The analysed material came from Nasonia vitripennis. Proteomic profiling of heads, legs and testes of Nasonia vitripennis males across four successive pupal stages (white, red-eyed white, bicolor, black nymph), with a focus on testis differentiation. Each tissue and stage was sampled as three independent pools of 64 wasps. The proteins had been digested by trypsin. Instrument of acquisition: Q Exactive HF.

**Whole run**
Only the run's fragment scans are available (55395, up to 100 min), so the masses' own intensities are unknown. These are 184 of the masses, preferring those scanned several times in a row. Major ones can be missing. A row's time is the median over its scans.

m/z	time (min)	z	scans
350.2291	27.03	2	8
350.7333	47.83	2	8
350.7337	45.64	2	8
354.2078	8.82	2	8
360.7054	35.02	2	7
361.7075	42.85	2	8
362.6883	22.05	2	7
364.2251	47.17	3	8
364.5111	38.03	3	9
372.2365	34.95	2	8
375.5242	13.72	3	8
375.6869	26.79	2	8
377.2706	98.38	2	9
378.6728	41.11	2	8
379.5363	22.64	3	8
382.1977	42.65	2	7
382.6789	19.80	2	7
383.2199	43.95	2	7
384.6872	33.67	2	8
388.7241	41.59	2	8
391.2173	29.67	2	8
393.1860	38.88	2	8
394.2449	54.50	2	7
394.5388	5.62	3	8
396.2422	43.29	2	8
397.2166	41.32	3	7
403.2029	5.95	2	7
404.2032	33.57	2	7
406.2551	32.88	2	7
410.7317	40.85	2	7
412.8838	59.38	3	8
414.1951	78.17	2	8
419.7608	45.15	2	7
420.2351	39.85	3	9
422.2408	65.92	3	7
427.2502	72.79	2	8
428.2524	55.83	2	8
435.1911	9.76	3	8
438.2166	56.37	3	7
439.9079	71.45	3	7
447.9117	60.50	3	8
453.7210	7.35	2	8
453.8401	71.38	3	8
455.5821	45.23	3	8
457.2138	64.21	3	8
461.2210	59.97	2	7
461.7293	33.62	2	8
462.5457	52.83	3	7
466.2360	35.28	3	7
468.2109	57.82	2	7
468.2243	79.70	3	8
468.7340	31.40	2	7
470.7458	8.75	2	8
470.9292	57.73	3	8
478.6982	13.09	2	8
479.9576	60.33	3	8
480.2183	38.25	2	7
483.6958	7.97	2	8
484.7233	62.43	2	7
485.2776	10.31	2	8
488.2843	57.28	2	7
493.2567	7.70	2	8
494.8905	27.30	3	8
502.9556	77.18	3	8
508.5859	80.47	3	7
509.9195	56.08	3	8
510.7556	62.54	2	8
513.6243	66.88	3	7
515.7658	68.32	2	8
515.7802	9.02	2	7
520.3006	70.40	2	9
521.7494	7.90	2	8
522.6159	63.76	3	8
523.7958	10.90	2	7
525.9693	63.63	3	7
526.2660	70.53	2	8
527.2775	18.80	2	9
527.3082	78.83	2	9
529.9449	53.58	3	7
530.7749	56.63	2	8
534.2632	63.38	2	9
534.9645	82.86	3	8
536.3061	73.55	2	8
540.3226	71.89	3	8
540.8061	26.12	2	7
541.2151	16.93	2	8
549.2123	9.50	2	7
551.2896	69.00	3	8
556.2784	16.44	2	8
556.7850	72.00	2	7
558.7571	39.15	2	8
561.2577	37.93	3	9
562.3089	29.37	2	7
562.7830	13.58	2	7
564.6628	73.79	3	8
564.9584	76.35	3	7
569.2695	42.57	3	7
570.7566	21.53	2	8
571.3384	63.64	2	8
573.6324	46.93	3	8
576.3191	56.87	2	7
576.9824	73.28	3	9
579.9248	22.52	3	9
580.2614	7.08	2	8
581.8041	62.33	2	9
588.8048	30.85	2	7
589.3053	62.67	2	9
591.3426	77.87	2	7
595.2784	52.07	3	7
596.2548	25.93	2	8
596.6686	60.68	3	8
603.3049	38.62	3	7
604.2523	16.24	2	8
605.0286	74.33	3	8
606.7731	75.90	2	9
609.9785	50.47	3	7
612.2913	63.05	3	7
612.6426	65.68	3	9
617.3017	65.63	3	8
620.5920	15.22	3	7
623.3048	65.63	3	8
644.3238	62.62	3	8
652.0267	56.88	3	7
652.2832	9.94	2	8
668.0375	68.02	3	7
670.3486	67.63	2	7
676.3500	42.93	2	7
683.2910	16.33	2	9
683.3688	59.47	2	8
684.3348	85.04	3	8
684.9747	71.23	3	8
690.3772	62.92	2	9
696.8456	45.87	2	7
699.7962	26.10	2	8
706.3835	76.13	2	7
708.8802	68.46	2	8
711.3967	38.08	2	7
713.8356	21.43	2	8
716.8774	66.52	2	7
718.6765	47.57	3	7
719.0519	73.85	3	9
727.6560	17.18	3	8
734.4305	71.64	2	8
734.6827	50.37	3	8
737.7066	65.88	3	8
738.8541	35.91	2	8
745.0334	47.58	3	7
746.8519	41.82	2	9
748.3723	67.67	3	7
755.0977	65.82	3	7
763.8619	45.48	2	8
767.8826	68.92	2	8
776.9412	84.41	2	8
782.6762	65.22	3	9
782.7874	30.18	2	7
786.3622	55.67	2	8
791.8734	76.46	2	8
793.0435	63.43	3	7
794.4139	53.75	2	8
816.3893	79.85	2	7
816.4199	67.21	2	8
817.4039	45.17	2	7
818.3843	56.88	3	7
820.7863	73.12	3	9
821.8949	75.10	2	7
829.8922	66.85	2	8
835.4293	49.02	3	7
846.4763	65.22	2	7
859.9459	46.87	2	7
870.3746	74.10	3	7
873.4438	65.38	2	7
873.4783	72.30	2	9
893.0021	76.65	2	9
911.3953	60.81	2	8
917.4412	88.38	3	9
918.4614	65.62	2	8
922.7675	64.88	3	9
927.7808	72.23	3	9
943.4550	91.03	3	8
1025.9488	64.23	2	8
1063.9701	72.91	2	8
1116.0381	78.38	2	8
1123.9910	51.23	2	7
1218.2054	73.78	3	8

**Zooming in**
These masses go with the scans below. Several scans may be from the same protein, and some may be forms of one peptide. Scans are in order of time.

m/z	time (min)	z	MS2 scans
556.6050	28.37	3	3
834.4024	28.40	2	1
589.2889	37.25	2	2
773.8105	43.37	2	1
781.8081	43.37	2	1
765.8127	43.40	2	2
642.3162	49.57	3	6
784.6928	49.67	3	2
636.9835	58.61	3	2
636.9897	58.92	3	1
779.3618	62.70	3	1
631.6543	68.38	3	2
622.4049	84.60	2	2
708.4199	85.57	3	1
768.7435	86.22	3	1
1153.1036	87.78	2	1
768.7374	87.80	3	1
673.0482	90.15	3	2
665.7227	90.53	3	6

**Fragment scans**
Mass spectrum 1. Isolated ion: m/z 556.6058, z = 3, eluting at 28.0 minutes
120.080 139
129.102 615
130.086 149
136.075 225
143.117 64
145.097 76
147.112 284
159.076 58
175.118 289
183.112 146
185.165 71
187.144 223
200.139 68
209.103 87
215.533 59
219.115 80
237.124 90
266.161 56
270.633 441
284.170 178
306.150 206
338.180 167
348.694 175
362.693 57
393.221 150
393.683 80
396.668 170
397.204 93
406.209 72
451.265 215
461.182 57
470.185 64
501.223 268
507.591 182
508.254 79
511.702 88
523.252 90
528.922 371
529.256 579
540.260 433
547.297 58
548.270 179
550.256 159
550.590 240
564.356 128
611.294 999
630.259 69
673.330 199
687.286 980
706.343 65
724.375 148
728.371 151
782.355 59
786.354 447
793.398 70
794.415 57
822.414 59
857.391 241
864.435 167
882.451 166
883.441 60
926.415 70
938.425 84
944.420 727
Fragment ions: {"147.11": "y1+ +K", "284.17": "y2+ +H", "501.22": "y4+ +GC[Carbamidomethyl]", "630.26": "y5+ +E", "687.29": "y6+ +G", "786.35": "y7+ +V", "393.68": "y7++", "857.39": "y8+ +A", "944.42": "y9+ +S", "529.26": "y10++ +I", "209.10": "b2+ +HA", "393.22": "b4+ +AL", "540.26": "b5+ +M[Oxidation]", "270.63": "b5++", "611.29": "b6+ +A", "306.15": "b6++", "724.38": "b7+ +I", "362.69": "b7++", "406.21": "b8++ +S", "882.45": "b9+ +A", "129.10": "y1-H2O+", "130.09": "y1-NH3+", "266.16": "y2-H2O+", "926.42": "y9-H2O+", "547.30": "b6-CH4SO+", "793.40": "b8-H2O+", "397.20": "b8-H2O++", "864.44": "b9-H2O+", "159.08": "internal-SA"}
Putative peptide: HAALM[Oxidation]AISAVGEGC[Carbamidomethyl]HK, probability 99%

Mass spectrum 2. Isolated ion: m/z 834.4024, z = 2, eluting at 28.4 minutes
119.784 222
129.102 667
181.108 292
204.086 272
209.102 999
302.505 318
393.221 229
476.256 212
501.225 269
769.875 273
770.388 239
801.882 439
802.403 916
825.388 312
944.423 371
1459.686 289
The same neutral mass as scan 1, in a different charge state and at about the same time. Shared peaks include that scan's b2+, b4+, y4+ and y9+.
Fragment ions: {"501.23": "y4+", "944.42": "y9+", "1459.69": "y14+", "209.10": "b2+ +HA", "393.22": "b4+ +AL", "129.10": "y1-H2O+", "476.26": "b5-CH4SO+", "181.11": "a2+", "802.40": "parent-CH4SO++", "825.39": "parent-H2O++"}
Putative peptide: HAALM[Oxidation]AISAVGEGC[Carbamidomethyl]HK, probability 90%

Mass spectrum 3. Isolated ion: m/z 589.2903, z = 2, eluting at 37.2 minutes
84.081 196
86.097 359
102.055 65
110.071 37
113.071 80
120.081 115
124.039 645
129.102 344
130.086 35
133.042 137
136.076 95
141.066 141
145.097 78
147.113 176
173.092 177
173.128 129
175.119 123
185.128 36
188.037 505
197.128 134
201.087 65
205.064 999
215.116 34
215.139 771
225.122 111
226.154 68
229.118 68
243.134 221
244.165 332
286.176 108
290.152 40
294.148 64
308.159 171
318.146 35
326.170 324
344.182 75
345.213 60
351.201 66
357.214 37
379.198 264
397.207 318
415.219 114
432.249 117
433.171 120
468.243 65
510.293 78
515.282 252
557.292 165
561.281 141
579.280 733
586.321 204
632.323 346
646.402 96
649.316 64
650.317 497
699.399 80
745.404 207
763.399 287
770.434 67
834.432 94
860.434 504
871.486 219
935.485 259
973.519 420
Fragment ions: {"147.11": "y1+ +K", "244.17": "y2+ +P", "345.21": "y3+ +T", "432.25": "y4+ +S", "561.28": "y5+ +E", "632.32": "y6+ +A", "745.40": "y7+ +L", "860.43": "y8+ +D", "973.52": "y9+ +I", "205.06": "b2+ +GM[Oxidation]", "318.15": "b3+ +I", "433.17": "b4+ +D", "129.10": "y1-H2O+", "130.09": "y1-NH3+", "226.15": "y2-H2O+", "415.22": "y4-NH3+", "141.07": "b2-CH4SO+", "290.15": "a3+", "557.29": "parent-CH4SO++", "84.08": "imm K-NH3", "86.10": "imm L/I", "102.06": "imm E"}
Putative peptide: GM[Oxidation]IDLAESTPK, probability 99%
Likely interfering peptide: EITALAPSTM[Oxidation]K (2+, m/z 589.31): b2+ 243.13, y2+ 294.15, b3+ 344.18, y5+ 579.28, y6+ 650.32, y7+ 763.40, y8+ 834.43, y9+ 935.49

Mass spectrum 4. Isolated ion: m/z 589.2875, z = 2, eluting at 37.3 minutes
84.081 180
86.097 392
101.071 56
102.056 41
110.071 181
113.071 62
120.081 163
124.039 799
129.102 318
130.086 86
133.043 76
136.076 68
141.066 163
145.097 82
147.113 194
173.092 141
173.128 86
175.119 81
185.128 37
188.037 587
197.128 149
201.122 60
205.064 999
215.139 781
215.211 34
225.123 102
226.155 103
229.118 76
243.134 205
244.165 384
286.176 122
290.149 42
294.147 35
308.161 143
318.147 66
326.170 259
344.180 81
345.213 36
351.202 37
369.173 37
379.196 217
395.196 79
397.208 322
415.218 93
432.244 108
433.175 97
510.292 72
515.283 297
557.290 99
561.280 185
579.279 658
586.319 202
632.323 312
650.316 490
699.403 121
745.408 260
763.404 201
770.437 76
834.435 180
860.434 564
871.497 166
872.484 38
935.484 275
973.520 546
The same precursor as scan 3 and at about the same time. The peaks in common include scan 3's y1+, y2+, y3+, y4+, y6+, y7+, y8+ and y9+.
Fragment ions: {"147.11": "y1+ +K", "244.17": "y2+ +P", "345.21": "y3+ +T", "432.24": "y4+ +S", "632.32": "y6+ +AE", "745.41": "y7+ +L", "860.43": "y8+ +D", "973.52": "y9+ +I", "205.06": "b2+ +GM[Oxidation]", "318.15": "b3+ +I", "433.18": "b4+ +D", "129.10": "y1-H2O+", "130.09": "y1-NH3+", "226.16": "y2-H2O+", "415.22": "y4-NH3+", "141.07": "b2-CH4SO+", "369.17": "b4-CH4SO+", "290.15": "a3+", "557.29": "parent-CH4SO++", "84.08": "imm K-NH3", "86.10": "imm L/I", "102.06": "imm E"}
Putative peptide: GM[Oxidation]IDLAESTPK, probability 90%

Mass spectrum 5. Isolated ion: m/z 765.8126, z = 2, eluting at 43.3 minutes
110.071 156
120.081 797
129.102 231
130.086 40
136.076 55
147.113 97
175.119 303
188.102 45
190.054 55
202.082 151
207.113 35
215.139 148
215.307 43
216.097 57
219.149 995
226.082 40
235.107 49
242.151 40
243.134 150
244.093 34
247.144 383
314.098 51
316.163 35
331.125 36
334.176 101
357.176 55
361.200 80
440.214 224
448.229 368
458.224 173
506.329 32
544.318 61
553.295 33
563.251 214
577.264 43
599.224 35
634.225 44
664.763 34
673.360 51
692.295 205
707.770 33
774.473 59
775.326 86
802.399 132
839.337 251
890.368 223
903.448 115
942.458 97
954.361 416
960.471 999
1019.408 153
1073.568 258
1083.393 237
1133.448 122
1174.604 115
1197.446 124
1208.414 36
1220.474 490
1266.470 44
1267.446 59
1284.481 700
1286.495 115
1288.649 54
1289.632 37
Fragment ions: {"175.12": "y1+ +R", "361.20": "y2+ +W", "448.23": "y3+ +S", "563.25": "y4+ +D", "954.36": "y7+ +DM[Oxidation]E", "1197.45": "y9+ +NE", "599.22": "y9++", "1284.48": "y10+ +S", "247.14": "b2+ +VF", "334.18": "b3+ +S", "577.26": "b5+ +NE", "692.30": "b6+ +D", "1083.39": "b9+ +M[Oxidation]ED", "890.37": "y7-CH4SO+", "1019.41": "y8-CH4SO+", "1133.45": "y9-CH4SO+", "1220.47": "y10-CH4SO+", "1266.47": "y10-H2O+", "1267.45": "y10-NH3+", "634.23": "y10-NH3++", "707.77": "y11-NH3++", "316.16": "b3-H2O+", "775.33": "b7-CH4SO+", "219.15": "a2+", "202.08": "internal-SN", "207.11": "internal-FS-CO", "216.10": "internal-NE-CO", "226.08": "internal-NE-H2O", "235.11": "internal-FS", "244.09": "internal-NE", "331.13": "internal-SNE", "120.08": "imm F"}
Putative peptide: VFSNEDM[Oxidation]EDSWR, probability 99%

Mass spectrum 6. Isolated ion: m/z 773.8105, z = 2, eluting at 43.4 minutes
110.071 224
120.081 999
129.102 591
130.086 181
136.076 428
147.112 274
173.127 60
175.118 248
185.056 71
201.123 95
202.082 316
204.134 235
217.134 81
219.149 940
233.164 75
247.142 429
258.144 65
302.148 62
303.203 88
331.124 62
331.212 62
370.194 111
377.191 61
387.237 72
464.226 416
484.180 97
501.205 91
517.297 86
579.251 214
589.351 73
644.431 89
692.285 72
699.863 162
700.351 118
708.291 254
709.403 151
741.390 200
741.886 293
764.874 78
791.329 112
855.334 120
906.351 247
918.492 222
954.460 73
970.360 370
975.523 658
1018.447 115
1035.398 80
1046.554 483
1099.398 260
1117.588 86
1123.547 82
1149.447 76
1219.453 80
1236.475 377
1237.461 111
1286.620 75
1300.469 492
Compared with scan 5, the neutral mass is about 16.00 Da heavier. Shared peaks include that scan's b2+, b6+ and y1+. Shifted by that mass: that scan's y2+ to 377.19, y3+ to 464.23, y4+ to 579.25, y7+ to 970.36, y10+ to 1300.47.
Fragment ions: {"175.12": "y1+ +R", "377.19": "y2+ +W[Oxidation]", "464.23": "y3+ +S", "579.25": "y4+ +D", "708.29": "y5+ +E", "855.33": "y6+ +M[Oxidation]", "970.36": "y7+ +D", "1099.40": "y8+ +E", "1300.47": "y10+ +SN", "247.14": "b2+ +VF", "692.29": "b6+", "791.33": "y6-CH4SO+", "906.35": "y7-CH4SO+", "1035.40": "y8-CH4SO+", "1236.48": "y10-CH4SO+", "219.15": "a2+", "331.12": "internal-SNE", "120.08": "imm F"}
Putative peptide: VFSNEDM[Oxidation]EDSW[Oxidation]R, probability 90%

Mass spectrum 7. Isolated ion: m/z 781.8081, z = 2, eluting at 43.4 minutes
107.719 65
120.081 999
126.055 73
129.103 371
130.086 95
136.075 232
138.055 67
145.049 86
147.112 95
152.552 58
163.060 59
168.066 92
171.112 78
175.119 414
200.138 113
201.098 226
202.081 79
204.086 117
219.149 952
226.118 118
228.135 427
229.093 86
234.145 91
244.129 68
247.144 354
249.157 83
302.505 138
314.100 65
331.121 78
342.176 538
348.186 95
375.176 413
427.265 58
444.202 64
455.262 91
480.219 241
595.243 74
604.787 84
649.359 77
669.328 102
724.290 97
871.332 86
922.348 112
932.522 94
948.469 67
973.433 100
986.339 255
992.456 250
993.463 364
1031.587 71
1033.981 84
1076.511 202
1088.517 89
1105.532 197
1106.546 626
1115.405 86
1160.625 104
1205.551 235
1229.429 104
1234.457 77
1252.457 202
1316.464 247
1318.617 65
Relative to scan 6, this peptide measures about 16.00 Da heavier. The peaks in common include that scan's b2+ and y1+. Moved by the same mass: scan 6's y3+ to 480.22, y4+ to 595.24, y5+ to 724.29, y6+ to 871.33, y7+ to 986.34.
Fragment ions: {"175.12": "y1+ +R", "480.22": "y3+ +SW[Dioxidation]", "595.24": "y4+ +D", "724.29": "y5+ +E", "871.33": "y6+ +M[Oxidation]", "986.34": "y7+ +D", "1115.41": "y8+ +E", "1229.43": "y9+ +N", "1316.46": "y10+ +S", "247.14": "b2+ +VF", "375.18": "y2-H2O+", "922.35": "y7-CH4SO+", "219.15": "a2+", "120.08": "imm F"}
Putative peptide: VFSNEDM[Oxidation]EDSW[Dioxidation]R, probability 90%

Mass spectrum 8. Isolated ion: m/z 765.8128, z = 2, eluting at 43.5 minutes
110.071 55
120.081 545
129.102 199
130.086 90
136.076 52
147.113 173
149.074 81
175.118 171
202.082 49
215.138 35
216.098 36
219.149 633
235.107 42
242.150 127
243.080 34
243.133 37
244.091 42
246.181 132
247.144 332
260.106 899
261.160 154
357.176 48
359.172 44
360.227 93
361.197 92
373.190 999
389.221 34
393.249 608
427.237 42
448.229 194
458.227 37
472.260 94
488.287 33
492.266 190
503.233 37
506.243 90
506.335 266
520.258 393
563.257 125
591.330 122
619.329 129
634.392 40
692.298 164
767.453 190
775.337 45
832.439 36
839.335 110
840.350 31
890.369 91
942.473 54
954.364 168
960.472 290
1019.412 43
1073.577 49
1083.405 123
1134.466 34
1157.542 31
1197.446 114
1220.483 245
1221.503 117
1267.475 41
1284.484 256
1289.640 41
The same precursor as scan 5 and at about the same time. Shared peaks include scan 5's b9+, y1+, y2+, y3+, y4+, y7+, y9+ and y10+.
Fragment ions: {"175.12": "y1+ +R", "361.20": "y2+ +W", "448.23": "y3+ +S", "563.26": "y4+ +D", "954.36": "y7+ +DM[Oxidation]E", "1197.45": "y9+ +NE", "1284.48": "y10+ +S", "247.14": "b2+ +VF", "692.30": "b6+", "839.34": "b7+ +M[Oxidation]", "1083.41": "b9+ +ED", "775.34": "y6-CH4SO+", "890.37": "y7-CH4SO+", "1019.41": "y8-CH4SO+", "1220.48": "y10-CH4SO+", "1267.48": "y10-NH3+", "219.15": "a2+", "120.08": "imm F"}
Putative peptide: VFSNEDM[Oxidation]EDSWR, probability 99%

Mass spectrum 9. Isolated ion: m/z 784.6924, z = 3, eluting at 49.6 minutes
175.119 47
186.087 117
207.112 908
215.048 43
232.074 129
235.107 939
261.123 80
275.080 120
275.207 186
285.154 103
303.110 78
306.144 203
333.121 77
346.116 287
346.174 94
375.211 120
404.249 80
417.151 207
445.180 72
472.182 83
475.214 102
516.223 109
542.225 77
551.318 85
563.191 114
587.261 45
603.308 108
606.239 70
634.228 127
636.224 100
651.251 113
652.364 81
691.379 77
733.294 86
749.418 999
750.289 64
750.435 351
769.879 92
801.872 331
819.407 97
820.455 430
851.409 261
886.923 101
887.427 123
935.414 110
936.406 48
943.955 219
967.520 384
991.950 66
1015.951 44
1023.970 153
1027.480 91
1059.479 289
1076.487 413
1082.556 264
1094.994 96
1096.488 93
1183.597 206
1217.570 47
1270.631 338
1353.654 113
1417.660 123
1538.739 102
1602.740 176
Fragment ions: {"275.21": "y2+ +KK", "404.25": "y3+ +E", "551.32": "y4+ +F", "652.36": "y5+ +T", "749.42": "y6+ +P", "375.21": "y6++", "820.46": "y7+ +A", "967.52": "y8+ +F", "1082.56": "y9+ +D", "1183.60": "y10+ +T", "1270.63": "y11+ +S", "1417.66": "y12+ +M[Oxidation]", "1602.74": "y14+ +GQ", "801.87": "y14++", "851.41": "y15++ +V", "886.92": "y16++ +A", "943.96": "y17++ +N", "1023.97": "y18++ +C[Carbamidomethyl]", "1059.48": "y19++ +A", "1094.99": "y20++ +A", "235.11": "b2+ +YA", "306.14": "b3+ +A", "651.25": "b6+ +C[Carbamidomethyl]NA", "1538.74": "y14-CH4SO+", "769.88": "y14-CH4SO++", "819.41": "y15-CH4SO++", "1027.48": "y19-CH4SO++", "563.19": "b5-NH3+", "634.23": "b6-NH3+", "733.29": "b7-NH3+", "207.11": "a2+", "186.09": "internal-NA", "232.07": "internal-AC[Carbamidomethyl]", "275.08": "internal-C[Carbamidomethyl]N", "285.15": "internal-NAV", "303.11": "internal-AAC[Carbamidomethyl]", "333.12": "internal-GQM[Oxidation]", "346.12": "internal-AC[Carbamidomethyl]N", "346.17": "internal-PTF", "417.15": "internal-AAC[Carbamidomethyl]N", "475.21": "internal-PTFE", "603.31": "internal-PTFEK", "887.43": "y16++ iso1"}
Putative peptide: YAAC[Carbamidomethyl]NAVGQM[Oxidation]STDFAPTFEKK, probability 99%

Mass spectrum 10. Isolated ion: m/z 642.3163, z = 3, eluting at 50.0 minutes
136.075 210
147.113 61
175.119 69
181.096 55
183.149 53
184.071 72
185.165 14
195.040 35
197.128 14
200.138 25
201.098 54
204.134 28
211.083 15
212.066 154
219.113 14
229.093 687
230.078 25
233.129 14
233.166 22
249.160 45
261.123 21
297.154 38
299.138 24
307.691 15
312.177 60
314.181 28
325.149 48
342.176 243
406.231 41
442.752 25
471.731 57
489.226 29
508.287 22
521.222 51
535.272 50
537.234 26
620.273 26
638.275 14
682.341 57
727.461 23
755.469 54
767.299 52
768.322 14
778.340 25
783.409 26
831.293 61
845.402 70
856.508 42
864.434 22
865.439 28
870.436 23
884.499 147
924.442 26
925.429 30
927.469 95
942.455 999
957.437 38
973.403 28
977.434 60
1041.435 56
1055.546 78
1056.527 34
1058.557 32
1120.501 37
Fragment ions: {"147.11": "y1+ +K", "831.29": "y6+", "1041.44": "y8+ +PI", "521.22": "y8++", "755.47": "b6+", "884.50": "b7+ +E", "442.75": "b7++", "620.27": "y5-CH4SO+", "767.30": "y6-CH4SO+", "977.43": "y8-CH4SO+", "489.23": "y8-CH4SO++", "233.17": "a2+", "727.46": "a6+"}
Putative peptide: FLRPQLEPIM[Oxidation]EM[Oxidation]C[Carbamidomethyl]TK, probability 90%

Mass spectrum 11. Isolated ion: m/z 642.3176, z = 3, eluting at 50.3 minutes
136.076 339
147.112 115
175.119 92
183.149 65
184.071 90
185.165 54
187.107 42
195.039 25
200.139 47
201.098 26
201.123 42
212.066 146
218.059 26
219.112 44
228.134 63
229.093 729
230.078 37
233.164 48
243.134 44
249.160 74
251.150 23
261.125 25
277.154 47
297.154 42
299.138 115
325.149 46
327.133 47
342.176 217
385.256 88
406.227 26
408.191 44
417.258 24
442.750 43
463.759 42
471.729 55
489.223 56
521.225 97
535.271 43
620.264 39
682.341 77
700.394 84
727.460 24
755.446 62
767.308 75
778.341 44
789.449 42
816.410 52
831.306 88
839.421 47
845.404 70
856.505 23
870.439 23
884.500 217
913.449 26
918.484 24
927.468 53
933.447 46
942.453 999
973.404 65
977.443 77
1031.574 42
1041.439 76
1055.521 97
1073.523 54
The same precursor as scan 10 and at about the same time. The peaks in common include that scan's b7+, b7++, y1+, y6+, y8+ and y8++.
Fragment ions: {"147.11": "y1+ +K", "408.19": "y3+ +C[Carbamidomethyl]T", "831.31": "y6+ +M[Oxidation]EM[Oxidation]", "1041.44": "y8+ +PI", "521.23": "y8++", "417.26": "b3+ +FLR", "755.45": "b6+ +PQL", "884.50": "b7+ +E", "442.75": "b7++", "767.31": "y6-CH4SO+", "977.44": "y8-CH4SO+", "489.22": "y8-CH4SO++", "233.16": "a2+", "727.46": "a6+", "856.51": "a7+"}
Putative peptide: FLRPQLEPIM[Oxidation]EM[Oxidation]C[Carbamidomethyl]TK, probability 90%

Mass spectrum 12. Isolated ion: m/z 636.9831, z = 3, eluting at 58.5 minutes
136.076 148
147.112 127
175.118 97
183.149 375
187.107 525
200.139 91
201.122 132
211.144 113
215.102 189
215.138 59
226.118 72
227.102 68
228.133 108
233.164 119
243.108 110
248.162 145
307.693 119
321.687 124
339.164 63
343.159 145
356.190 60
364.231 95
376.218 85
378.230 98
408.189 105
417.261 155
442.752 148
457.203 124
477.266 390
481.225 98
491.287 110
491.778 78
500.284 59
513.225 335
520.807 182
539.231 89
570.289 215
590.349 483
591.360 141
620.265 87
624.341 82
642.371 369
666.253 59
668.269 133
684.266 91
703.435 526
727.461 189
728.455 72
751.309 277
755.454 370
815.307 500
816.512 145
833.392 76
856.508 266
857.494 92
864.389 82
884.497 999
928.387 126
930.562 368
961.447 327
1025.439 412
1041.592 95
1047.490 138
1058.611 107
Compared with scan 10, this peptide measures about 16.00 Da lighter. Recurring here: that scan's b6+, b7+, b7++ and y1+. Shifted by that mass, divided by the ion's charge: scan 10's y6+ to 815.31, y8+ to 1025.44, y8++ to 513.23.
Fragment ions: {"147.11": "y1+ +K", "248.16": "y2+ +T", "408.19": "y3+ +C[Carbamidomethyl]", "539.23": "y4+ +M", "668.27": "y5+ +E", "815.31": "y6+ +M[Oxidation]", "928.39": "y7+ +I", "1025.44": "y8+ +P", "513.23": "y8++", "417.26": "b3+ +FLR", "642.37": "b5+ +PQ", "321.69": "b5++", "755.45": "b6+ +L", "378.23": "b6++", "884.50": "b7+ +E", "442.75": "b7++", "751.31": "y6-CH4SO+", "864.39": "y7-CH4SO+", "961.45": "y8-CH4SO+", "481.23": "y8-CH4SO++", "233.16": "a2+", "727.46": "a6+"}
Putative peptide: FLRPQLEPIM[Oxidation]EMC[Carbamidomethyl]TK, probability 65%; else FLRPQLEPIMEM[Oxidation]C[Carbamidomethyl]TK, probability 35%
The peaks do not settle the modification site.
Likely interfering peptide: DVQNLIITQTK (2+, m/z 636.86): b2+ 215.10, b3+ 343.16, y3+ 376.22, b4+ 457.20, y4+ 477.27, b5+ 570.29, y5+ 590.35, y6+ 703.44, y7+ 816.51, y8+ 930.56, y9+ 1058.61

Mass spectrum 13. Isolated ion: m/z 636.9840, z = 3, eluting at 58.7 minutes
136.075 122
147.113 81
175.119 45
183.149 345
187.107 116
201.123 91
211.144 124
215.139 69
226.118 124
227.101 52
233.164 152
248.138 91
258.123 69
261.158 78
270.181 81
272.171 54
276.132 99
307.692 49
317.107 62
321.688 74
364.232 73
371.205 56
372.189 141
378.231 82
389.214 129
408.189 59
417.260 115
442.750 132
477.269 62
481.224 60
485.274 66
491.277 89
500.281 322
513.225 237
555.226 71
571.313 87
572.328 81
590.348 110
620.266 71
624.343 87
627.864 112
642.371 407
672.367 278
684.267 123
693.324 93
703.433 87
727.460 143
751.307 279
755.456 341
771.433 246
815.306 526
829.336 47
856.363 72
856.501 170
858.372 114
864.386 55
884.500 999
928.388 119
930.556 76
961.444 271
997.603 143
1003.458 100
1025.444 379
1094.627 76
Against scan 10, this peptide measures about 16.00 Da lighter. Recurring here: that scan's b6+, b7+, b7++ and y1+. Moved by the same mass, divided by the ion's charge: that scan's y6+ to 815.31, y8+ to 1025.44, y8++ to 513.23.
Fragment ions: {"147.11": "y1+ +K", "408.19": "y3+ +C[Carbamidomethyl]T", "555.23": "y4+ +M[Oxidation]", "684.27": "y5+ +E", "815.31": "y6+ +M", "928.39": "y7+ +I", "1025.44": "y8+ +P", "513.23": "y8++", "261.16": "b2+ +FL", "417.26": "b3+ +R", "642.37": "b5+ +PQ", "321.69": "b5++", "755.46": "b6+ +L", "378.23": "b6++", "884.50": "b7+ +E", "442.75": "b7++", "491.28": "b8++ +P", "1094.63": "b9+ +I", "620.27": "y5-CH4SO+", "751.31": "y6-CH4SO+", "961.44": "y8-CH4SO+", "481.22": "y8-CH4SO++", "233.16": "a2+", "727.46": "a6+", "856.50": "a7+", "183.15": "internal-PI-CO", "211.14": "internal-PI", "226.12": "internal-PQ", "227.10": "internal-EP"}
Putative peptide: FLRPQLEPIMEM[Oxidation]C[Carbamidomethyl]TK, probability 99%
Likely interfering peptide: DVQNLIITQTK (2+, m/z 636.86): y4+ 477.27, y5+ 590.35, y6+ 703.43, y8+ 930.56

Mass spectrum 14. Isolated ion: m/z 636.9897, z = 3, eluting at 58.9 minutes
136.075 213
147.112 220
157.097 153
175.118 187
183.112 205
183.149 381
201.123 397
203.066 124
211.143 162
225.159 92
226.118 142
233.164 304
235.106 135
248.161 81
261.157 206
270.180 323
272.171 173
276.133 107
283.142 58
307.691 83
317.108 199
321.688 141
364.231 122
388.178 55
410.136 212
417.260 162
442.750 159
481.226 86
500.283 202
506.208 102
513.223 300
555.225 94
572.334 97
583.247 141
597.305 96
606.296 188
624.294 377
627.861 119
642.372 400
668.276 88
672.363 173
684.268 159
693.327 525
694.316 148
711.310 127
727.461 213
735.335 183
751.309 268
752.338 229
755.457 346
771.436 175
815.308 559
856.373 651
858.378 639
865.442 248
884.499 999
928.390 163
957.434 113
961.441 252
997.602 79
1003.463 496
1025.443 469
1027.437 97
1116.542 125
Same precursor as scan 13 and at about the same time. The peaks in common include that scan's b7++, y1+, y4+, y5+, y6+, y7+, y8+ and y8++.
Fragment ions: {"147.11": "y1+ +K", "248.16": "y2+ +T", "555.23": "y4+ +M[Oxidation]C[Carbamidomethyl]", "684.27": "y5+ +E", "815.31": "y6+ +M", "928.39": "y7+ +I", "1025.44": "y8+ +P", "513.22": "y8++", "261.16": "b2+ +FL", "417.26": "b3+ +R", "642.37": "b5+ +PQ", "321.69": "b5++", "755.46": "b6+ +L", "884.50": "b7+ +E", "442.75": "b7++", "751.31": "y6-CH4SO+", "961.44": "y8-CH4SO+", "481.23": "y8-CH4SO++", "233.16": "a2+", "727.46": "a6+"}
Putative peptide: FLRPQLEPIMEM[Oxidation]C[Carbamidomethyl]TK, probability 90%

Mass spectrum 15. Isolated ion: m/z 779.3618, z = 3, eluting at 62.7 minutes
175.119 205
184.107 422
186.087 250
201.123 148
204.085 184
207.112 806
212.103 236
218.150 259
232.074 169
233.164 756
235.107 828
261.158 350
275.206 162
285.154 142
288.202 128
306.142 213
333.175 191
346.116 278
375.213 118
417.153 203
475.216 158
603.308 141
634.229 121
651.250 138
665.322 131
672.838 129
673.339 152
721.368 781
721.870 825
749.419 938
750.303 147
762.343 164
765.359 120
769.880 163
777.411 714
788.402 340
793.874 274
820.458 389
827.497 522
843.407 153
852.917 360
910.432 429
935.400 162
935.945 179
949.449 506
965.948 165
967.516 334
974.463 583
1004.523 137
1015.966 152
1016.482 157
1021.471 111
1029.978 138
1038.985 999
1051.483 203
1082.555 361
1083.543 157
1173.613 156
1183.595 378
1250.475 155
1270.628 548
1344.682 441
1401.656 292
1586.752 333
Relative to scan 9, this peptide measures about 15.99 Da lighter. Recurring here: scan 9's y2+, y6+, y6++, y7+, y8+, y9+, y10+ and y11+. Moved by the same mass, divided by the ion's charge: scan 9's y12+ to 1401.66, y14+ to 1586.75, y14++ to 793.87, y15++ to 843.41, y17++ to 935.95.
Fragment ions: {"275.21": "y2+ +KK", "749.42": "y6+", "375.21": "y6++", "820.46": "y7+ +A", "967.52": "y8+ +F", "1082.56": "y9+ +D", "1183.60": "y10+ +T", "1270.63": "y11+ +S", "1401.66": "y12+ +M", "765.36": "y13++ +Q", "1586.75": "y14+ +G", "793.87": "y14++", "843.41": "y15++ +V", "935.95": "y17++ +NA", "1015.97": "y18++ +C[Carbamidomethyl]", "1051.48": "y19++ +A", "235.11": "b2+ +YA", "306.14": "b3+ +A", "651.25": "b6+ +C[Carbamidomethyl]NA", "935.40": "b9+ +VGQ", "634.23": "b6-NH3+", "207.11": "a2+", "285.15": "internal-NAV", "346.12": "internal-AC[Carbamidomethyl]N", "417.15": "internal-AAC[Carbamidomethyl]N", "475.22": "internal-PTFE", "603.31": "internal-PTFEK"}
Putative peptide: YAAC[Carbamidomethyl]NAVGQMSTDFAPTFEKK, probability 99%

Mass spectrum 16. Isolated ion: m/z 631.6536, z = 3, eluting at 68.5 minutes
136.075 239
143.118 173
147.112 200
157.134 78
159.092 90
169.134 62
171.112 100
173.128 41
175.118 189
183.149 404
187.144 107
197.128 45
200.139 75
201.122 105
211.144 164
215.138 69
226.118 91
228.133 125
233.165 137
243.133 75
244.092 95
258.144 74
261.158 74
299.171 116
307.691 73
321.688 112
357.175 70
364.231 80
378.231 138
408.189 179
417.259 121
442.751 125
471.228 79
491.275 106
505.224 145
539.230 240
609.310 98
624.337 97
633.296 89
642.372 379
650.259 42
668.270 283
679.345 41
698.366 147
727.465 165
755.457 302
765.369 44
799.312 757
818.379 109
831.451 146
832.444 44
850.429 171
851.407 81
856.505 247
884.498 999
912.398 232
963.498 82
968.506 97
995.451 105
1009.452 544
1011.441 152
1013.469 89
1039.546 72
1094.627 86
Relative to scan 13, the neutral mass is about 15.99 Da lighter. The peaks in common include that scan's b6+, b6++, b7+, b7++, b8++, b9+, y1+ and y3+. Moved by the same mass: that scan's y4+ to 539.23, y5+ to 668.27, y6+ to 799.31, y7+ to 912.40, y8+ to 1009.45.
Fragment ions: {"147.11": "y1+ +K", "408.19": "y3+ +C[Carbamidomethyl]T", "539.23": "y4+ +M", "668.27": "y5+ +E", "799.31": "y6+ +M", "912.40": "y7+ +I", "1009.45": "y8+ +P", "505.22": "y8++", "261.16": "b2+ +FL", "417.26": "b3+ +R", "642.37": "b5+ +PQ", "321.69": "b5++", "755.46": "b6+ +L", "378.23": "b6++", "884.50": "b7+ +E", "442.75": "b7++", "491.28": "b8++ +P", "1094.63": "b9+ +I", "650.26": "y5-H2O+", "233.17": "a2+", "856.51": "a7+", "183.15": "internal-PI-CO", "211.14": "internal-PI", "215.14": "internal-LE-CO", "226.12": "internal-PQ", "243.13": "internal-LE", "471.23": "internal-EPIM"}
Putative peptide: FLRPQLEPIMEMC[Carbamidomethyl]TK, probability 99%

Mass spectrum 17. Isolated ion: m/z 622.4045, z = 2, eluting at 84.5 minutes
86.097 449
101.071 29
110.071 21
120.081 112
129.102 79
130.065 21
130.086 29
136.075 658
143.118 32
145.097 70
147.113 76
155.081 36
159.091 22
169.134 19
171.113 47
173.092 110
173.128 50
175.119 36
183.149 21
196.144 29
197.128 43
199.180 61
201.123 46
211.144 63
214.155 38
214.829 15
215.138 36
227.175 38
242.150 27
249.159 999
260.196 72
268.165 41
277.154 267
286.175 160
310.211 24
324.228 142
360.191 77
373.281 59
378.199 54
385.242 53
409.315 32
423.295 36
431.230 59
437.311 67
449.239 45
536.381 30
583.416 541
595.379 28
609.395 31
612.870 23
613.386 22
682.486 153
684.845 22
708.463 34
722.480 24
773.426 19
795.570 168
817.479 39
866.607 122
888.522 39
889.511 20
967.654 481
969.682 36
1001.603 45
Fragment ions: {"147.11": "y1+ +K", "260.20": "y2+ +L", "373.28": "y3+ +I", "583.42": "y5+ +PL", "682.49": "y6+ +V", "795.57": "y7+ +L", "866.61": "y8+ +A", "967.65": "y9+ +T", "277.15": "b2+ +YI", "378.20": "b3+ +T", "449.24": "b4+ +A", "129.10": "y1-H2O+", "130.09": "y1-NH3+", "360.19": "b3-H2O+", "431.23": "b4-H2O+", "249.16": "a2+", "145.10": "internal-TA-CO", "155.08": "internal-TA-H2O", "169.13": "internal-VP-CO", "173.09": "internal-TA", "183.15": "internal-PL-CO", "197.13": "internal-VP", "199.18": "internal-LI-CO", "211.14": "internal-PL", "215.14": "internal-IT", "227.18": "internal-LI", "268.17": "internal-ITA-H2O", "286.18": "internal-ITA", "310.21": "internal-LVP", "324.23": "internal-PLI", "385.24": "internal-TALV", "423.30": "internal-LVPL", "437.31": "internal-PLIL", "86.10": "imm L/I", "136.08": "imm Y"}
Putative peptide: YITALVPLILK, probability 99%

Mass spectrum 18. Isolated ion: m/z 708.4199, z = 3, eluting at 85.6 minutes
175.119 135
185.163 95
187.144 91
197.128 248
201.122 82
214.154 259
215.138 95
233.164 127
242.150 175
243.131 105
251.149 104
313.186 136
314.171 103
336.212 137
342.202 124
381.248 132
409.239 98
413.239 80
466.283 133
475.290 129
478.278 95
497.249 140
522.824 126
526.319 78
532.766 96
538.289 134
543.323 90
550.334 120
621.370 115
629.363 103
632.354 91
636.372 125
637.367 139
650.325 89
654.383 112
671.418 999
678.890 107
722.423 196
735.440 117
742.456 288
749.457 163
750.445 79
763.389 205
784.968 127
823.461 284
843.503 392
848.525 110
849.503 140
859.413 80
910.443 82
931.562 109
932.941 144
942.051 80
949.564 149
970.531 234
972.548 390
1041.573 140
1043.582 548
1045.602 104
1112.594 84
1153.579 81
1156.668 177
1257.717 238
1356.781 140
Fragment ions: {"671.42": "y6+", "336.21": "y6++", "742.46": "y7+ +A", "843.50": "y8+ +T", "972.55": "y9+ +E", "1043.58": "y10+ +A", "1156.67": "y11+ +L", "1257.72": "y12+ +T", "629.36": "y12++", "1356.78": "y13+ +V", "678.89": "y13++", "735.44": "y14++ +I", "784.97": "y15++ +V", "849.50": "y16++ +E", "242.15": "b2+ +QL", "313.19": "b3+ +A", "654.38": "b6+ +LEV", "409.24": "b4-NH3+", "538.29": "b5-NH3+", "636.37": "b6-H2O+", "749.46": "b7-H2O+", "750.45": "b7-NH3+", "848.53": "b8-H2O+", "949.56": "b9-H2O+", "214.15": "a2+", "187.14": "internal-TL-CO", "197.13": "internal-TL-H2O", "201.12": "internal-VT", "215.14": "internal-TL", "243.13": "internal-LE", "314.17": "internal-ALE", "342.20": "internal-LEV", "413.24": "internal-ALEV"}
Putative peptide: QLALEVIVTLAETAPATVRK, probability 99%
Likely interfering peptide: IHINPGMFTAAFTTAVIYR (3+, m/z 708.37): y1+ 175.12, b2+ 251.15, b4+ 478.28, y4+ 550.33, y5+ 621.37, b6+ 632.35, y6+ 722.42, b7+ 763.39, y7+ 823.46, y8+ 970.53, y9+ 1041.57, b11+ 1153.58

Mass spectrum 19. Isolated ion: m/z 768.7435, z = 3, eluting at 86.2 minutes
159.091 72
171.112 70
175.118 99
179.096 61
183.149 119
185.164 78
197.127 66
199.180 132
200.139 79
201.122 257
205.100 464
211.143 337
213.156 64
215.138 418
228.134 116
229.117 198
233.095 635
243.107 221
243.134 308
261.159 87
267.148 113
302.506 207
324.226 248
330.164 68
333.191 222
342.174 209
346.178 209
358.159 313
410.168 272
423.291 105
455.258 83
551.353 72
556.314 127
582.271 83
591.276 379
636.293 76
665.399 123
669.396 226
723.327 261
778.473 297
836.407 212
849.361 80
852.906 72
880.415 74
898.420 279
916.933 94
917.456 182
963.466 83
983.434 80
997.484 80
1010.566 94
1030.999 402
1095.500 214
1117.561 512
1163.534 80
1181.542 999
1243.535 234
Fragment ions: {"333.19": "y2+ +WK", "636.29": "y5+ +STD", "723.33": "y6+ +S", "836.41": "y7+ +L", "983.43": "y8+ +M[Oxidation]", "1181.54": "y10+ +PT", "591.28": "y10++", "233.10": "b2+ +TM", "346.18": "b3+ +L", "556.31": "b5+ +PL", "669.40": "b6+ +I", "1010.57": "b9+ +VQN", "1163.53": "y10-H2O+", "582.27": "y10-H2O++", "205.10": "a2+", "324.23": "internal-LPL", "342.17": "internal-VQN", "423.29": "internal-PLIV", "455.26": "internal-IVQN", "551.35": "internal-PLIVQ", "665.40": "internal-PLIVQN", "159.09": "imm W"}
Putative peptide: TMLPLIVQNIPTM[Oxidation]LSSTDWK, probability 90%

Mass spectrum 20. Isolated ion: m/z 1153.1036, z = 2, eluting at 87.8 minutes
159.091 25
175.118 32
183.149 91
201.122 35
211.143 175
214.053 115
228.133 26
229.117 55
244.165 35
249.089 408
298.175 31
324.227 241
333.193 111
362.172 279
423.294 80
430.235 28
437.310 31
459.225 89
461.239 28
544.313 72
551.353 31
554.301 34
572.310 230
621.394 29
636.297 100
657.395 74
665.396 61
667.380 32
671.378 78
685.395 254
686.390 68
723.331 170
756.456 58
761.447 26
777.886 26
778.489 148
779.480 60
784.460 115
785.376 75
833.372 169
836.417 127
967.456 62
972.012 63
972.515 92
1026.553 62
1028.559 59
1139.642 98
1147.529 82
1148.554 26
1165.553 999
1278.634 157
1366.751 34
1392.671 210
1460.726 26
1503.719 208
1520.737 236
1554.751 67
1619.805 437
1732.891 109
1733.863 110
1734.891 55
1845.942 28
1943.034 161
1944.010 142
Fragment ions: {"333.19": "y2+ +WK", "636.30": "y5+ +STD", "723.33": "y6+ +S", "836.42": "y7+ +L", "967.46": "y8+ +M", "1165.55": "y10+ +PT", "1278.63": "y11+ +I", "1392.67": "y12+ +N", "1520.74": "y13+ +Q", "1619.81": "y14+ +V", "1732.89": "y15+ +I", "1845.94": "y16+ +L", "1943.03": "y17+ +P", "972.01": "y17++", "1028.56": "y18++ +L", "249.09": "b2+ +TM[Oxidation]", "362.17": "b3+ +L", "459.23": "b4+ +P", "572.31": "b5+ +L", "685.40": "b6+ +I", "784.46": "b7+ +V", "1026.55": "b9+ +QN", "1139.64": "b10+ +I", "1147.53": "y10-H2O+", "1503.72": "y13-NH3+", "298.18": "b3-CH4SO+", "554.30": "b5-H2O+", "621.39": "b6-CH4SO+", "667.38": "b6-H2O+", "544.31": "a5+", "657.40": "a6+", "183.15": "internal-LP-CO", "201.12": "internal-LS", "211.14": "internal-LP", "228.13": "internal-VQ", "324.23": "internal-LPL", "423.29": "internal-PLIV", "437.31": "internal-LPLI", "551.35": "internal-PLIVQ", "665.40": "internal-PLIVQN", "159.09": "imm W", "972.52": "y17++ iso1"}
Putative peptide: TM[Oxidation]LPLIVQNIPTMLSSTDWK via the M+1 peak, probability 99%

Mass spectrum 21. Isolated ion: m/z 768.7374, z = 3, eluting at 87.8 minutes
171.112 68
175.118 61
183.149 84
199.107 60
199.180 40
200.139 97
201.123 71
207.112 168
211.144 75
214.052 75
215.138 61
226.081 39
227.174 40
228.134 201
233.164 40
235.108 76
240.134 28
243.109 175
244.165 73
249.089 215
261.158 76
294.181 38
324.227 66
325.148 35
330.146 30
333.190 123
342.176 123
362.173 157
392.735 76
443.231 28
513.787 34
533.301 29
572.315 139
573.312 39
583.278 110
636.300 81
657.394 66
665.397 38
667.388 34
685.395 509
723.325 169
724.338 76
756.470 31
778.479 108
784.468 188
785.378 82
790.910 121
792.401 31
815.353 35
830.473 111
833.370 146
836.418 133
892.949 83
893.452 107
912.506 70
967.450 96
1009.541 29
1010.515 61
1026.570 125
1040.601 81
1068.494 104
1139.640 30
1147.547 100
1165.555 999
The same precursor as scan 19, but 2 min later. A modification may sit on another residue here, which would move the fragments between the two sites. Recurring here: scan 19's y2+, y5+, y6+ and y7+.
Fragment ions: {"333.19": "y2+ +WK", "636.30": "y5+ +STD", "723.33": "y6+ +S", "836.42": "y7+ +L", "967.45": "y8+ +M", "1068.49": "y9+ +T", "1165.56": "y10+ +P", "583.28": "y10++", "249.09": "b2+ +TM[Oxidation]", "362.17": "b3+ +L", "572.32": "b5+ +PL", "685.40": "b6+ +I", "784.47": "b7+ +V", "912.51": "b8+ +Q", "1026.57": "b9+ +N", "1139.64": "b10+ +I", "1147.55": "y10-H2O+", "667.39": "b6-H2O+", "1009.54": "b9-NH3+", "657.39": "a6+", "756.47": "a7+", "171.11": "internal-PT-CO", "183.15": "internal-LP-CO", "199.11": "internal-PT", "199.18": "internal-LI-CO", "200.14": "internal-VQ-CO", "201.12": "internal-LS", "211.14": "internal-LP", "227.17": "internal-LI", "228.13": "internal-VQ", "243.11": "internal-QN", "324.23": "internal-LPL", "330.15": "internal-PTM", "342.18": "internal-VQN", "443.23": "internal-IPTM", "665.40": "internal-PLIVQN"}
Putative peptide: TM[Oxidation]LPLIVQNIPTMLSSTDWK, probability 99%

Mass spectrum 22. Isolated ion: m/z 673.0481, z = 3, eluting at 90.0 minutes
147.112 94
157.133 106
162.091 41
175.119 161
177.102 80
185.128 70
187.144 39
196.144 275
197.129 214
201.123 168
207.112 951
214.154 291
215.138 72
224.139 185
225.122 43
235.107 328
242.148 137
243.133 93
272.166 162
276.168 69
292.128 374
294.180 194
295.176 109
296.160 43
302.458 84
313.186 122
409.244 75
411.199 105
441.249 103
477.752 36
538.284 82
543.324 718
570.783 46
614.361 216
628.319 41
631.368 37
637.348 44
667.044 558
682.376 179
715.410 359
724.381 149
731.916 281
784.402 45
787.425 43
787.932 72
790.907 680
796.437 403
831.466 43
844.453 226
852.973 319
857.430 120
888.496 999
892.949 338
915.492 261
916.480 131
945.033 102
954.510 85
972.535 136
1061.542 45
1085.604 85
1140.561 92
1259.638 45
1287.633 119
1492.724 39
Relative to scan 18, the neutral mass is about 106.12 Da lighter. Shared peaks include that scan's b2+ and b3+. Shifted by that mass, divided by the ion's charge: that scan's y14++ to 682.38 (y13++ here), y15++ to 731.92 (y14++ here), y16++ to 796.44 (y15++ here).
Fragment ions: {"175.12": "y1+ +R", "543.32": "y5+", "272.17": "y5++", "614.36": "y6+ +A", "715.41": "y7+ +T", "682.38": "y13++", "731.92": "y14++ +V", "796.44": "y15++ +E", "852.97": "y16++ +L", "888.50": "y17++ +A", "945.03": "y18++ +L", "242.15": "b2+ +QL", "313.19": "b3+ +A", "787.43": "y15-H2O++", "787.93": "y15-NH3++", "844.45": "y16-NH3++", "224.14": "b2-H2O+", "225.12": "b2-NH3+", "295.18": "b3-H2O+", "296.16": "b3-NH3+", "409.24": "b4-NH3+", "538.28": "b5-NH3+", "637.35": "b6-NH3+", "214.15": "a2+", "667.04": "parent-H2O+++", "157.13": "internal-LA-CO", "185.13": "internal-LA", "187.14": "internal-TL-CO", "197.13": "internal-TL-H2O", "201.12": "internal-VT", "215.14": "internal-TL", "243.13": "internal-LE"}
Putative peptide: QLALEVIVTLAETAPATVR plus a sodium ion in place of a proton (+21.982 Da), site not determined, probability 90%

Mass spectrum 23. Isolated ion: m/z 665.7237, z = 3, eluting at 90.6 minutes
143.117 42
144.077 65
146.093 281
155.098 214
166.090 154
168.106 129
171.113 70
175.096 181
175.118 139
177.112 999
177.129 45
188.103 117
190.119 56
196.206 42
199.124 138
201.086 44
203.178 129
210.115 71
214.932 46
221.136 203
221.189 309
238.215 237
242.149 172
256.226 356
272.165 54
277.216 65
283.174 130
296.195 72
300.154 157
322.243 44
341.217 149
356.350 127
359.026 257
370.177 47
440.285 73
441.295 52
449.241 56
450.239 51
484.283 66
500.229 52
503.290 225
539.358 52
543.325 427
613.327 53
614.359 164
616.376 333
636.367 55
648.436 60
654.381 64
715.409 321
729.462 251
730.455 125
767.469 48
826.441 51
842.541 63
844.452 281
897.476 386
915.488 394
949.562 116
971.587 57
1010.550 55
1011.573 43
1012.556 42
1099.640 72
Compared with scan 22, the neutral mass is about 21.97 Da lighter. Recurring here: scan 22's b2+, y1+, y5+, y5++, y6+ and y7+.
Fragment ions: {"175.12": "y1+ +R", "543.33": "y5+", "272.17": "y5++", "614.36": "y6+ +A", "715.41": "y7+ +T", "844.45": "y8+ +E", "915.49": "y9+ +A", "242.15": "b2+ +QL", "654.38": "b6+", "767.47": "b7+ +I", "826.44": "y8-H2O+", "897.48": "y9-H2O+", "449.24": "y9-H2O++", "636.37": "b6-H2O+", "949.56": "b9-H2O+"}
Putative peptide: QLALEVIVTLAETAPATVR, probability 98%

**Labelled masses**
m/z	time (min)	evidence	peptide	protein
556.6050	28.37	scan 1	HAALM[Oxidation]AISAVGEGC[Carbamidomethyl]HK	TOG domain-containing protein (A0A7M7G908)
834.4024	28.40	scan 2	HAALM[Oxidation]AISAVGEGC[Carbamidomethyl]HK	TOG domain-containing protein (A0A7M7G908)
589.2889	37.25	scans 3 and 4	GM[Oxidation]IDLAESTPK	TOG domain-containing protein (A0A7M7G908)
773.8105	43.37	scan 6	VFSNEDM[Oxidation]EDSW[Oxidation]R	TOG domain-containing protein (A0A7M7G908)
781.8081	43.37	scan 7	VFSNEDM[Oxidation]EDSW[Dioxidation]R	TOG domain-containing protein (A0A7M7G908)
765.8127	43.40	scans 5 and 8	VFSNEDM[Oxidation]EDSWR	TOG domain-containing protein (A0A7M7G908)
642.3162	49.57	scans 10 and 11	FLRPQLEPIM[Oxidation]EM[Oxidation]C[Carbamidomethyl]TK	TOG domain-containing protein (A0A7M7G908)
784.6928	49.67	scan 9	YAAC[Carbamidomethyl]NAVGQM[Oxidation]STDFAPTFEKK	TOG domain-containing protein (A0A7M7G908)
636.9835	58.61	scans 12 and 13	FLRPQLEPIMEM[Oxidation]C[Carbamidomethyl]TK	TOG domain-containing protein (A0A7M7G908)
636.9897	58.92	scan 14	FLRPQLEPIMEM[Oxidation]C[Carbamidomethyl]TK	TOG domain-containing protein (A0A7M7G908)
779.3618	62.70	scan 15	YAAC[Carbamidomethyl]NAVGQMSTDFAPTFEKK	TOG domain-containing protein (A0A7M7G908)
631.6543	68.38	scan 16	FLRPQLEPIMEMC[Carbamidomethyl]TK	TOG domain-containing protein (A0A7M7G908)
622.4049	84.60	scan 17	YITALVPLILK	TOG domain-containing protein (A0A7M7G908)
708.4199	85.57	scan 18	QLALEVIVTLAETAPATVRK	TOG domain-containing protein (A0A7M7G908)
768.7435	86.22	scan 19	TMLPLIVQNIPTM[Oxidation]LSSTDWK	TOG domain-containing protein (A0A7M7G908)
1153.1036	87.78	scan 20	TM[Oxidation]LPLIVQNIPTMLSSTDWK via the M+1 peak	TOG domain-containing protein (A0A7M7G908)
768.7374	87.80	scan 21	TM[Oxidation]LPLIVQNIPTMLSSTDWK	TOG domain-containing protein (A0A7M7G908)
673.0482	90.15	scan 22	QLALEVIVTLAETAPATVR plus a sodium ion in place of a proton (+21.982 Da), site not determined	TOG domain-containing protein (A0A7M7G908)
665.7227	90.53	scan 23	QLALEVIVTLAETAPATVR	TOG domain-containing protein (A0A7M7G908)

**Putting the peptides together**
- Scans 1, 2, 3, 4, 5, 6, 7, 8, 9, 10, 11, 12, 13, 14, 15, 16, 17, 18, 19, 20, 21, 22 and 23: 9 peptides of TOG domain-containing protein (100114314, A0A7M7G908). These scans cover residues 237-294, 299-309, 353-372, 375-390 and 416-436 of its 1096 residues.